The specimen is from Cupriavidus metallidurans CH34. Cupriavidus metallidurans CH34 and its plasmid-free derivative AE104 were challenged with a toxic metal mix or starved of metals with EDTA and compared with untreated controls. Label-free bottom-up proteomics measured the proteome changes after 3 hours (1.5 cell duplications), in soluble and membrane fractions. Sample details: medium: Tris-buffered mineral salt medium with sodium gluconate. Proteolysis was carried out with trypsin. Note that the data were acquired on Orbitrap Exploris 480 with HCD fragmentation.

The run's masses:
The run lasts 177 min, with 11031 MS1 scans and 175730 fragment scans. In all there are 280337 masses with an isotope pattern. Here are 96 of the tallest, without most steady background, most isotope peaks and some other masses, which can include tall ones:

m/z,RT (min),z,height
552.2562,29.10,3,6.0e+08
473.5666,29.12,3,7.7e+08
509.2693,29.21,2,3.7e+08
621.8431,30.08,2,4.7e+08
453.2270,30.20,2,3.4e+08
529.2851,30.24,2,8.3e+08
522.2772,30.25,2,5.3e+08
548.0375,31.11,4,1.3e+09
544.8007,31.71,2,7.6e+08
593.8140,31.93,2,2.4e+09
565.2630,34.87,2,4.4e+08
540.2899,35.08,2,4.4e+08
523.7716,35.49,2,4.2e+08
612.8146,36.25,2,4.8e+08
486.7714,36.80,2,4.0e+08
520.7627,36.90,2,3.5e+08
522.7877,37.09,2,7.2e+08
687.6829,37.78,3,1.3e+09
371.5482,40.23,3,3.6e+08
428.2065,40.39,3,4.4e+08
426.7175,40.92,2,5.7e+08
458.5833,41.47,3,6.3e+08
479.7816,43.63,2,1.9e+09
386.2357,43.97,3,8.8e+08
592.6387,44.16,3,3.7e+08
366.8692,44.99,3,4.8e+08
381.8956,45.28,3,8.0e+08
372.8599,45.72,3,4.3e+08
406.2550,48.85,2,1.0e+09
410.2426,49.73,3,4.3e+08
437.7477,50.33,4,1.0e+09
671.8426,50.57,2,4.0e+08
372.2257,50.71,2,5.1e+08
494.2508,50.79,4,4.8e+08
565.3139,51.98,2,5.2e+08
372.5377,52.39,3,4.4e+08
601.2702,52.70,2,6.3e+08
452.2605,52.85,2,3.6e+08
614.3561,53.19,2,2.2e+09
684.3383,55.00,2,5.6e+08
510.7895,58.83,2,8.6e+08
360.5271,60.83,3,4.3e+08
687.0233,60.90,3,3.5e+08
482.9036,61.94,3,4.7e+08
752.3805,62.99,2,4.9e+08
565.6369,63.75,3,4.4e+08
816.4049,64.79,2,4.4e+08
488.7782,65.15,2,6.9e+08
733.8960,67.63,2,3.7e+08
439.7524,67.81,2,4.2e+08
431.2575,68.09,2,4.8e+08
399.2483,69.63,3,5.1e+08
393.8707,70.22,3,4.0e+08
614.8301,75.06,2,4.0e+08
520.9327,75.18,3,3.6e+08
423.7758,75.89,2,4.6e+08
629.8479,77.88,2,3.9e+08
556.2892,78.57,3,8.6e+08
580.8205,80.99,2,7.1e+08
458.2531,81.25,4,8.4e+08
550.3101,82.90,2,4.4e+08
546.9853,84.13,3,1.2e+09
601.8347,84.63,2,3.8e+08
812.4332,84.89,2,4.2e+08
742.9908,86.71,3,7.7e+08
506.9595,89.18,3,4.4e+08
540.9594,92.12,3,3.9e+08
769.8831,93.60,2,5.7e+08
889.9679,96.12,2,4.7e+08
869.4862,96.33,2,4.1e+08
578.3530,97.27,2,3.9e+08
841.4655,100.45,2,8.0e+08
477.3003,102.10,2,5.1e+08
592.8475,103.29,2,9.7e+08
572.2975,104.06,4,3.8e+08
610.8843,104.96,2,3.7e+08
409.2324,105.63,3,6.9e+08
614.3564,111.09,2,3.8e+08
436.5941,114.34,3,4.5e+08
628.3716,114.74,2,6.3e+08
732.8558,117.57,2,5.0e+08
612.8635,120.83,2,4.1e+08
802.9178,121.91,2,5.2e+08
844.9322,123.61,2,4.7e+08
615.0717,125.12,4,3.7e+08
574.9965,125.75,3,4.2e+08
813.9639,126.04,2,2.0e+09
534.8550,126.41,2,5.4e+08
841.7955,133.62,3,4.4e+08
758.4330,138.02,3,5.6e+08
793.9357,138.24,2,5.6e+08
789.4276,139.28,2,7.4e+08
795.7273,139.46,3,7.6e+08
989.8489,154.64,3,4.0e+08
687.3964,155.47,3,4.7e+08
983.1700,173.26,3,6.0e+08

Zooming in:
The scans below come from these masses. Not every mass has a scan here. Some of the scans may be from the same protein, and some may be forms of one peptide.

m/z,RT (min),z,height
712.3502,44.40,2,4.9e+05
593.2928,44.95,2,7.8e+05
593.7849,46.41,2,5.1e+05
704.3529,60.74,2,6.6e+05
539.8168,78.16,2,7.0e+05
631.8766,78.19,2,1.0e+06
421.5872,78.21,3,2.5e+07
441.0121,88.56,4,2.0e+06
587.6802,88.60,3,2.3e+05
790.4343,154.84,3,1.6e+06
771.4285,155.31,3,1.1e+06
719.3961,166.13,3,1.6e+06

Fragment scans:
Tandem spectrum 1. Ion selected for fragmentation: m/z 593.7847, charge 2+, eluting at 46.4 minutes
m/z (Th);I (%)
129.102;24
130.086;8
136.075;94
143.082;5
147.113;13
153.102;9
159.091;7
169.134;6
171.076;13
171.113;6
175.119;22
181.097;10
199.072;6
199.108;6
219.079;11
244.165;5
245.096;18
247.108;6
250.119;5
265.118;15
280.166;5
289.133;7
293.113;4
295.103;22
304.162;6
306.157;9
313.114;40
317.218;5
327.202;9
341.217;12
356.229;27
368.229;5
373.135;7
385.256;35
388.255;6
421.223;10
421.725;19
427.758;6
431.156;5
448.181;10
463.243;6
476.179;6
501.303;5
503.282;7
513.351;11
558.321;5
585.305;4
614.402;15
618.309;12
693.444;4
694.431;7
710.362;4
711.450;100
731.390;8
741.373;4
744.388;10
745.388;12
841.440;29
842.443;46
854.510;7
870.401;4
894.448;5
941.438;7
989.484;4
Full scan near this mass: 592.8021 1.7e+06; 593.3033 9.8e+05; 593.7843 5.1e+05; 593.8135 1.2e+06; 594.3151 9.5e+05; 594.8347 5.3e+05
Interpretation: EYYLN[+0.9840]EQVK
Confidence: 85%
Next best: other, 15%
Protein: Lon protease (lon, Q1LM64)
Fragment assignments: y1-H2O = 129.102, y1-NH3 = 130.086, imm Y = 136.075, y1 = 147.113, a2 = 265.118, b2 = 293.113, y3-H2O = 356.229, y4 = 503.282, y5 = 618.309, y6 = 731.390, y7 = 894.448

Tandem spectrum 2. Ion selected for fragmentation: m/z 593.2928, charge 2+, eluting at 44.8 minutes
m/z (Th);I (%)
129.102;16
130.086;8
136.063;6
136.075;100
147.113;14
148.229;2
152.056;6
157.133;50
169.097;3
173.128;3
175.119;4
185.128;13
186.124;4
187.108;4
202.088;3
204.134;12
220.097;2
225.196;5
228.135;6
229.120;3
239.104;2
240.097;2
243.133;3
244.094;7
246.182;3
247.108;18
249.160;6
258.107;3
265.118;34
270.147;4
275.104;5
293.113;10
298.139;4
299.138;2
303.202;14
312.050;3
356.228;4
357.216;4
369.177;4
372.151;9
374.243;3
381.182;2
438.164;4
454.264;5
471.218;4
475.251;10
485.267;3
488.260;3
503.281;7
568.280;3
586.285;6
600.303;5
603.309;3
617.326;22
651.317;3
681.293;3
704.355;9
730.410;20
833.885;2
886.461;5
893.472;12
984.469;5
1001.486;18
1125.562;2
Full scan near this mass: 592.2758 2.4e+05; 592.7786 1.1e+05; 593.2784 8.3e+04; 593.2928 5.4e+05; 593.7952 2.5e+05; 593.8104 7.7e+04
Relative to scan 1, this peptide measures about 0.98 Da lighter. The peaks in common include scan 1's b2, y1 and y4. Shifted by that mass: scan 1's y5 to 617.326, y6 to 730.410, y7 to 893.472.
Interpretation: EYYLNEQVK
Confidence: 99%
Protein: Lon protease (lon, Q1LM64)
Fragment assignments: y1-H2O = 129.102, y1-NH3 = 130.086, imm Y = 136.075, y1 = 147.113, internal-LN = 228.135, internal-EQ-H2O = 240.097, internal-NE = 244.094, y2 = 246.182, internal-EQ = 258.107, a2 = 265.118, b2-H2O = 275.104, b2 = 293.113, y3-H2O = 356.228, y3-NH3 = 357.216, internal-NEQ = 372.151, y3 = 374.243, b3-H2O = 438.164, internal-NEQV = 471.218, y4 = 503.281, y5-NH3 = 600.303, y5 = 617.326, y6 = 730.410, y7 = 893.472

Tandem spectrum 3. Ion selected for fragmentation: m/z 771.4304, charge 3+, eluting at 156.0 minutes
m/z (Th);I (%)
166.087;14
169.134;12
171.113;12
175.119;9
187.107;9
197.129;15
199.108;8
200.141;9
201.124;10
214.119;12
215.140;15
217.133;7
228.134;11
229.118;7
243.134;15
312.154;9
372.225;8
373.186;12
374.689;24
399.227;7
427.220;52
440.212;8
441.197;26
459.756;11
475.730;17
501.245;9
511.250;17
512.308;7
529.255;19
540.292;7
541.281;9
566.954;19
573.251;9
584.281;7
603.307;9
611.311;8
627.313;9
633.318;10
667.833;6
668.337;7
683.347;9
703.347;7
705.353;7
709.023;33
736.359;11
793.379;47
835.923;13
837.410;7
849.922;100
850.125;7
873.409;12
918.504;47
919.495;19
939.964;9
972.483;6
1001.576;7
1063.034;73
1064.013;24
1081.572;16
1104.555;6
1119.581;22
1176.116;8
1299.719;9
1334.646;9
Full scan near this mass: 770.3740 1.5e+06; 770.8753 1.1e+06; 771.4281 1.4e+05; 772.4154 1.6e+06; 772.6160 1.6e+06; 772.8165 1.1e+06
Interpretation: LESLLSQLEGEIDILQVEKR
Confidence: 60%
Next best: other, 40%
Protein: Lon protease (lon, Q1LM64), if the peptide is right
Fragment assignments: y1 = 175.119, a2 = 215.140, b2 = 243.134, b3-H2O = 312.154, y11 = 1299.719

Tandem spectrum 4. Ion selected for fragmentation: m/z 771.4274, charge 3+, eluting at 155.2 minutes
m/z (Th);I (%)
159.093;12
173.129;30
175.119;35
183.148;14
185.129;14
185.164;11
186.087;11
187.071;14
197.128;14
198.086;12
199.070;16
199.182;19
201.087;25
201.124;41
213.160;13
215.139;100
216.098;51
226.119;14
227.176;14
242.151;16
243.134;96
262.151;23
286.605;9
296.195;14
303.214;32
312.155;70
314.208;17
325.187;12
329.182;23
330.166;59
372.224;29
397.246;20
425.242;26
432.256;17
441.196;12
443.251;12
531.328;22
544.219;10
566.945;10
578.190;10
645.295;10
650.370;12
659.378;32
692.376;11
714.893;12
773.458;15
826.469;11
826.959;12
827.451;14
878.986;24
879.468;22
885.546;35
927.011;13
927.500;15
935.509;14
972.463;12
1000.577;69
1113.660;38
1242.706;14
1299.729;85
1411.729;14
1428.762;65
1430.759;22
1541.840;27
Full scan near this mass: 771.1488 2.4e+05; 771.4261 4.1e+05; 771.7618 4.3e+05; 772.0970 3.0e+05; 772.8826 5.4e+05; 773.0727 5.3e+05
Interpretation: LESLLSQLEGEIDILQVEKR
Confidence: 99%
Protein: Lon protease (lon, Q1LM64)
Fragment assignments: internal-SL-CO = 173.129, y1 = 175.119, internal-EG = 187.071, internal-SQ-H2O = 198.086, internal-LL-CO = 199.182, internal-SL = 201.124, a2 = 215.139, internal-SQ = 216.098, internal-LL = 227.176, internal-QL = 242.151, b2 = 243.134, internal-SLL-H2O = 296.195, y2 = 303.214, b3-H2O = 312.155, internal-SLL = 314.208, internal-LSQ = 329.182, b3 = 330.166, b4-H2O = 425.242, y3 = 432.256, b4 = 443.251, y4 = 531.328, y11++ = 650.370, y5 = 659.378, y12++ = 714.893, y14-H2O++ = 826.469, y14-NH3++ = 826.959, y15++ = 878.986, y7 = 885.546, y16-NH3++ = 927.011, y16++ = 935.509, y8 = 1000.577, y9 = 1113.660, y10 = 1242.706, y11 = 1299.729, y12-NH3 = 1411.729, y12 = 1428.762, y13 = 1541.840

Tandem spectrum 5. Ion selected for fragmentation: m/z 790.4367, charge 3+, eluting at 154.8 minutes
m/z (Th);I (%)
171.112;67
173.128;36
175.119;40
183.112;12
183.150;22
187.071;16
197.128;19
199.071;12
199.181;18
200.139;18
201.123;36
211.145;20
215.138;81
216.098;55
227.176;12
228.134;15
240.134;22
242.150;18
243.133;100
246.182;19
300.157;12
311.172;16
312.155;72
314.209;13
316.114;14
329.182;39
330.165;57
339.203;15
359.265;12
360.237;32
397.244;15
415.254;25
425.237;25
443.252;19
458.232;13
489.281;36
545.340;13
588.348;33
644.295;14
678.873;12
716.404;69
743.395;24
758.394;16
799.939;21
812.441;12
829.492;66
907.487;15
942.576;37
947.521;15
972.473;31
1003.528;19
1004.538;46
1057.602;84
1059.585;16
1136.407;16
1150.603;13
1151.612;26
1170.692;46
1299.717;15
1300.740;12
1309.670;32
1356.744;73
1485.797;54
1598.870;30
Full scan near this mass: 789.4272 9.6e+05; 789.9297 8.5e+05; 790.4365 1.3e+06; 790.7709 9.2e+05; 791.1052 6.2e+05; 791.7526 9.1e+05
Against scan 4, the neutral mass is about 57.03 Da heavier. Shared peaks include scan 4's b2, b3, b4 and y1. Moved by the same mass: scan 4's y2 to 360.237, y3 to 489.281, y4 to 588.348, y5 to 716.404, y7 to 942.576.
Interpretation: LESLLSQLEGEIDILQVEK[+57.0215]R
Confidence: 90%
Protein: Lon protease (lon, Q1LM64)
Fragment assignments: internal-SL-CO = 173.128, y1 = 175.119, internal-SL-H2O = 183.112, internal-EG = 187.071, internal-LL-CO = 199.181, internal-QV-CO = 200.139, internal-SL = 201.123, a2 = 215.138, internal-SQ = 216.098, internal-LL = 227.176, internal-QV = 228.134, internal-QL = 242.150, b2 = 243.133, internal-LEG = 300.157, internal-LSQ-H2O = 311.172, b3-H2O = 312.155, internal-SLL = 314.209, internal-EGE = 316.114, internal-LSQ = 329.182, b3 = 330.165, y2 = 360.237, y6++ = 415.254, b4-H2O = 425.237, b4 = 443.252, y3 = 489.281, y4 = 588.348, y11++ = 678.873, y5 = 716.404, y12++ = 743.395, y13++ = 799.939, y6 = 829.492, y15++ = 907.487, y7 = 942.576, y8 = 1057.602, y9 = 1170.692, y10 = 1299.717, y11 = 1356.744, y12 = 1485.797, y13 = 1598.870

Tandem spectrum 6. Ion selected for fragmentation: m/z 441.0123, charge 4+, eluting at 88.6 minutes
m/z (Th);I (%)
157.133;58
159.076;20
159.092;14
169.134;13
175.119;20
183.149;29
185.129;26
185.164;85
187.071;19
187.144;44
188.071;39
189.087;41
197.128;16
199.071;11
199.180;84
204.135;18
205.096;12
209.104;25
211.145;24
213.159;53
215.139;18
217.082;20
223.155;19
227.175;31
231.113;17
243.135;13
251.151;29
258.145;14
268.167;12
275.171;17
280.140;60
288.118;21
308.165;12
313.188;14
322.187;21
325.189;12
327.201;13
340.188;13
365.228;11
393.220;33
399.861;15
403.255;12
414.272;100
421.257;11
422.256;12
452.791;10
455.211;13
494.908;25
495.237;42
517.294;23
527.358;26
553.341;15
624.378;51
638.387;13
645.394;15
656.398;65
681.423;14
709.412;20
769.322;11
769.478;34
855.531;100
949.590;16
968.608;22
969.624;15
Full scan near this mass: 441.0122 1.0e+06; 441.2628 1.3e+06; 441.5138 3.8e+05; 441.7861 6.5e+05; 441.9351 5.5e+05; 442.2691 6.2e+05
Interpretation: LADTIAAHLPIKLEQK
Confidence: 99%
Protein: Lon protease (lon, Q1LM64)
Fragment assignments: a2 = 157.133, b2 = 185.129, y2-NH3 = 258.145, y2 = 275.171, y4 = 517.294, y9++ = 553.341, y11++ = 624.378, y5 = 645.394, y7 = 855.531, y8 = 968.608
Further peaks fit a co-eluting peptide: LLEIPLGK/2 at m/z 441.79, with y2 = 204.135, b2 = 227.175, y4 = 414.272, y5 = 527.358, y6 = 656.398, y7 = 769.478

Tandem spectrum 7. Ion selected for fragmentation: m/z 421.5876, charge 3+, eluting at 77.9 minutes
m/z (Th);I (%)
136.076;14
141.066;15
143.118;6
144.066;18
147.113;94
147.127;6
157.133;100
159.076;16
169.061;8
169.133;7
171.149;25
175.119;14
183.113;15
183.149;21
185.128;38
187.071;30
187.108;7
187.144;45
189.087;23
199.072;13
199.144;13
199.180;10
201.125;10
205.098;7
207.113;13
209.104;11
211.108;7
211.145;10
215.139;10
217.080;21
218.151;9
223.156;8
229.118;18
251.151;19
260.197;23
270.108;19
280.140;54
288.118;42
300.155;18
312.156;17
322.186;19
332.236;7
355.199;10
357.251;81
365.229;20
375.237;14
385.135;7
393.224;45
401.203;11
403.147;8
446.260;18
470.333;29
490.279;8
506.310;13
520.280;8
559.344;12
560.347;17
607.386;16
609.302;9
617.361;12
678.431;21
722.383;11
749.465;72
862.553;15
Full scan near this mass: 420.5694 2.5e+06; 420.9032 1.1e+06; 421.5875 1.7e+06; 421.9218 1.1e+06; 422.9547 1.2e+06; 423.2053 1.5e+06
Compared with scan 6, this peptide measures about 498.28 Da lighter. Recurring here: scan 6's b2. Shifted by that mass, divided by the ion's charge: that scan's y5 to 147.113 (y1 here), y7 to 357.251 (y3 here), y8 to 470.333 (y4 here), y11++ to 375.237 (y7++ here).
Interpretation: LADTIAAHLPIK
Confidence: 99%
Protein: Lon protease (lon, Q1LM64)
Fragment assignments: y1 = 147.113, a2 = 157.133, b2 = 185.128, y2 = 260.197, internal-ADT-H2O = 270.108, internal-AAH = 280.140, internal-ADT = 288.118, b3 = 300.155, internal-AHL = 322.186, y3 = 357.251, y7++ = 375.237, internal-IAAH = 393.224, b4 = 401.203, y4 = 470.333, y5 = 607.386, y6 = 678.431, y7 = 749.465, y8 = 862.553

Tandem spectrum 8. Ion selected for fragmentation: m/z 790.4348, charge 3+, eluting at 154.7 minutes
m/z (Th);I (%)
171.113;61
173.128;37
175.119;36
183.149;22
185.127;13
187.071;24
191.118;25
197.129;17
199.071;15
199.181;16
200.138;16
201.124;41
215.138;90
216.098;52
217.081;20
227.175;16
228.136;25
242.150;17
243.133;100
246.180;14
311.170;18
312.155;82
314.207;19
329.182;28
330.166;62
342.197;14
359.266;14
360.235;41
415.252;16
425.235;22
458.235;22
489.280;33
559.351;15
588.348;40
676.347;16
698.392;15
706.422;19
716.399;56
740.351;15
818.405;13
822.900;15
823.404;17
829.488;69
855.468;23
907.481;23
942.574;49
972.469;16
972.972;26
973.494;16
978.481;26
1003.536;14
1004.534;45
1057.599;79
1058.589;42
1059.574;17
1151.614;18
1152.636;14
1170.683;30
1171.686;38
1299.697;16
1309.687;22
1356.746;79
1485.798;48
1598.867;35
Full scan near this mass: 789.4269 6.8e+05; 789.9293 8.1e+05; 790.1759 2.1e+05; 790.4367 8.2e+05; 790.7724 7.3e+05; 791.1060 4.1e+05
The same precursor as scan 5 and at about the same time. The peaks in common include that scan's y6++, y7, y8, y9, y11, y12, y13 and y15++.
Interpretation: LESLLSQLEGEIDILQVEK[+57.0215]R
Confidence: 90%
Protein: Lon protease (lon, Q1LM64)
Fragment assignments: internal-SL-CO = 173.128, y1 = 175.119, internal-EG = 187.071, internal-ES-H2O = 199.071, internal-LL-CO = 199.181, internal-QV-CO = 200.138, internal-SL = 201.124, a2 = 215.138, internal-SQ = 216.098, internal-ES = 217.081, internal-LL = 227.175, internal-QV = 228.136, internal-QL = 242.150, b2 = 243.133, internal-LSQ-H2O = 311.170, b3-H2O = 312.155, internal-SLL = 314.207, internal-LSQ = 329.182, b3 = 330.166, y2 = 360.235, y6++ = 415.252, b4-H2O = 425.235, y3 = 489.280, y4 = 588.348, y5-H2O = 698.392, y5 = 716.399, y6 = 829.488, y14-NH3++ = 855.468, y15++ = 907.481, y7 = 942.574, y8 = 1057.599, y9 = 1170.683, y9 iso1 = 1171.686, y11 = 1356.746, y12 = 1485.798, y13 = 1598.867

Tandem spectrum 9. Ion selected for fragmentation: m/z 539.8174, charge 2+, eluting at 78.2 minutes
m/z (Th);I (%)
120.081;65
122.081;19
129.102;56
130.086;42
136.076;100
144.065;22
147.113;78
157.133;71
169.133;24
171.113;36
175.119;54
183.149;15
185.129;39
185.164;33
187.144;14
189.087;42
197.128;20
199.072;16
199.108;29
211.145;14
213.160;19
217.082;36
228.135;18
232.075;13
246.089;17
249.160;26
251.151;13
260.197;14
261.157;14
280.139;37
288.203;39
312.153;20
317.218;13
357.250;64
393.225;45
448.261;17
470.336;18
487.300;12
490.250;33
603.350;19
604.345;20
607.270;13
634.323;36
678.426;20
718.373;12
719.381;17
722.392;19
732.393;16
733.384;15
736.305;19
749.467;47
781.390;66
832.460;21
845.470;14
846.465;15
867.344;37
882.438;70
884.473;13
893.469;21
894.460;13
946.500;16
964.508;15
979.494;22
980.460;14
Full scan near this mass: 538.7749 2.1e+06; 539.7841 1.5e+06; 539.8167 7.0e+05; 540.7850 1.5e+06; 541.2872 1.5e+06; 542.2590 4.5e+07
Relative to scan 7, this peptide measures about 184.12 Da lighter. The peaks in common include that scan's y1, y2, y3, y4, y6 and y7. Shifted by that mass: scan 7's b4 to 217.082 (b2 here).
Interpretation: DTIAAHLPIK
Confidence: 99%
Protein: Lon protease (lon, Q1LM64)
Fragment assignments: y1-H2O = 129.102, y1-NH3 = 130.086, y1 = 147.113, a2 = 189.087, b2-H2O = 199.072, b2 = 217.082, y2 = 260.197, internal-AAH = 280.139, b3-H2O = 312.153, y3 = 357.250, internal-IAAH = 393.225, y4 = 470.336, y6 = 678.426, b7 = 722.392, y7 = 749.467

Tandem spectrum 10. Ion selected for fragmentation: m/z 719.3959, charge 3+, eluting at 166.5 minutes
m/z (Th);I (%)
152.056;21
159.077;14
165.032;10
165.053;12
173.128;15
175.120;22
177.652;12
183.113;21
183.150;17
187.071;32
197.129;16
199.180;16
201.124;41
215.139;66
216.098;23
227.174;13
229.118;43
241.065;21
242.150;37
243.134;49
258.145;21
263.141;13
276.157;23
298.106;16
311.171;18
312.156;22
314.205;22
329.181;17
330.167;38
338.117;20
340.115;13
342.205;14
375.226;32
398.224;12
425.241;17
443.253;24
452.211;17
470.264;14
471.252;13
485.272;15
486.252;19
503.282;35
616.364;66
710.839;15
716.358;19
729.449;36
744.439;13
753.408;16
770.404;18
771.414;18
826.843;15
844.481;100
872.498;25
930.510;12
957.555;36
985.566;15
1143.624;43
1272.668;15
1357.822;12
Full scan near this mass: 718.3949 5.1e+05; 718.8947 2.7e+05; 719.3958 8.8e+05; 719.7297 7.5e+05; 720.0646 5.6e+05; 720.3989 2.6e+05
Relative to scan 4, this peptide measures about 156.09 Da lighter. The peaks in common include scan 4's b2, b3 and b4. Moved by the same mass: that scan's y3 to 276.157 (y2 here), y4 to 375.226 (y3 here), y5 to 503.282 (y4 here), y7 to 729.449 (y6 here), y8 to 844.481 (y7 here).
Interpretation: LESLLSQLEGEIDILQVEK
Confidence: 99%
Protein: Lon protease (lon, Q1LM64)
Fragment assignments: internal-EG-CO = 159.077, internal-SL-CO = 173.128, internal-SL-H2O = 183.113, internal-EG = 187.071, internal-LL-CO = 199.180, internal-SL = 201.124, a2 = 215.139, internal-SQ = 216.098, internal-LL = 227.174, internal-ID = 229.118, internal-QL = 242.150, b2 = 243.134, y2-H2O = 258.145, y2 = 276.157, internal-LSQ-H2O = 311.171, b3-H2O = 312.156, internal-SLL = 314.205, internal-LSQ = 329.181, b3 = 330.167, internal-IDI = 342.205, y3 = 375.226, b4-H2O = 425.241, b4 = 443.253, internal-DILQ = 470.264, y4-H2O = 485.272, y4-NH3 = 486.252, y4 = 503.282, y5 = 616.364, y6 = 729.449, b7-H2O = 753.408, b7 = 771.414, y7 = 844.481, y8 = 957.555, y10 = 1143.624, y11 = 1272.668

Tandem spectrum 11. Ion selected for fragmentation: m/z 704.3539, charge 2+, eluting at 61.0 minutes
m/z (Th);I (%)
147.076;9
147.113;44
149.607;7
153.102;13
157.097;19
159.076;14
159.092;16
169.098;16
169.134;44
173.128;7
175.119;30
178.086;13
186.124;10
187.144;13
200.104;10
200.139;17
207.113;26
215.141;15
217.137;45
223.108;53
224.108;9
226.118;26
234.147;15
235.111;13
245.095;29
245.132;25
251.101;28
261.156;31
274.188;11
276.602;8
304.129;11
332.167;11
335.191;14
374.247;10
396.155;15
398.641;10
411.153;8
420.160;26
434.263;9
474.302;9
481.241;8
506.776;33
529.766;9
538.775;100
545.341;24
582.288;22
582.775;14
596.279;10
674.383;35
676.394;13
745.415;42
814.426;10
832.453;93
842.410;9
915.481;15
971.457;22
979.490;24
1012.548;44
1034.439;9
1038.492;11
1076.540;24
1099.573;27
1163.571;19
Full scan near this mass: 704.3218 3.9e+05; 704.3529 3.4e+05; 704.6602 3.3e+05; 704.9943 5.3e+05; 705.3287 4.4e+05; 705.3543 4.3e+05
Interpretation: LMSPM[+15.9949]SAEATVVR
Confidence: 99%
Protein: Lon protease (lon, Q1LM64)
Fragment assignments: y1 = 175.119, a2 = 217.137, b2 = 245.132, y2 = 274.188, b3 = 332.167, y4 = 474.302, y9-H2O++ = 481.241, y10-CH4SO++ = 506.776, y10-H2O++ = 529.766, y10++ = 538.775, y5 = 545.341, y11++ = 582.288, y6 = 674.383, y7 = 745.415, y8 = 832.453, y9 = 979.490, y10-CH4SO = 1012.548, y10 = 1076.540, y11-CH4SO = 1099.573, y11 = 1163.571

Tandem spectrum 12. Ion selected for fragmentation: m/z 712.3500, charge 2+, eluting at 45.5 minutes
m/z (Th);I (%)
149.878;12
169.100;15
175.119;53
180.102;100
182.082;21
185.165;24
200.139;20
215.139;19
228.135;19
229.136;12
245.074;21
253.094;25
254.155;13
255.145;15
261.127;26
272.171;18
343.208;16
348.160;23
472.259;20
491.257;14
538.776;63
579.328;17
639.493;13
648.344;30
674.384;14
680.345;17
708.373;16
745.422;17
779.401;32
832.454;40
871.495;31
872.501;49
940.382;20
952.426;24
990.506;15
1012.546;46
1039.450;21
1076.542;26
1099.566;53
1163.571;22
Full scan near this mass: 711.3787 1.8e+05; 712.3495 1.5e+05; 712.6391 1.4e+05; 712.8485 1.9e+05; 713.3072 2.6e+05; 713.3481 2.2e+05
Relative to scan 11, the neutral mass is about 15.99 Da heavier. The peaks in common include scan 11's y1, y6, y7, y8, y10, y10++ and y11. Shifted by that mass: that scan's b2 to 261.127, b3 to 348.160.
Interpretation: LM[+15.9949]SPM[+15.9949]SAEATVVR
Confidence: 99%
Protein: Lon protease (lon, Q1LM64)
Fragment assignments: y1 = 175.119, b2 = 261.127, b3 = 348.160, y10++ = 538.776, y6 = 674.384, y7 = 745.422, y8 = 832.454, y10-CH4SO = 1012.546, y10 = 1076.542, y11 = 1163.571

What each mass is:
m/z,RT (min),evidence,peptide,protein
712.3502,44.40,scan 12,LM[+15.9949]SPM[+15.9949]SAEATVVR,lon
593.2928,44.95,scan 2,EYYLNEQVK,lon
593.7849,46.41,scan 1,EYYLN[+0.9840]EQVK,lon
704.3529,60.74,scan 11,LMSPM[+15.9949]SAEATVVR,lon
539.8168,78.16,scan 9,DTIAAHLPIK,lon
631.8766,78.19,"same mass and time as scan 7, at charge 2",LADTIAAHLPIK,lon
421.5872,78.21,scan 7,LADTIAAHLPIK,lon
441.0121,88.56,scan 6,LADTIAAHLPIKLEQK,lon
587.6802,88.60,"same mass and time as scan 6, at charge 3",LADTIAAHLPIKLEQK,lon
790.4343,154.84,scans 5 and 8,LESLLSQLEGEIDILQVEK[+57.0215]R,lon
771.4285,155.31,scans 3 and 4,LESLLSQLEGEIDILQVEKR,lon
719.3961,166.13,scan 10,LESLLSQLEGEIDILQVEK,lon

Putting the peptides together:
- Scans 1, 2, 4, 5, 6, 7, 8, 9, 10, 11 and 12: 7 peptides of Lon protease (lon, Q1LM64). These scans cover residues 168-183, 196-215, 230-238 and 282-294 of its 803 residues. Scan 3 may belong here too.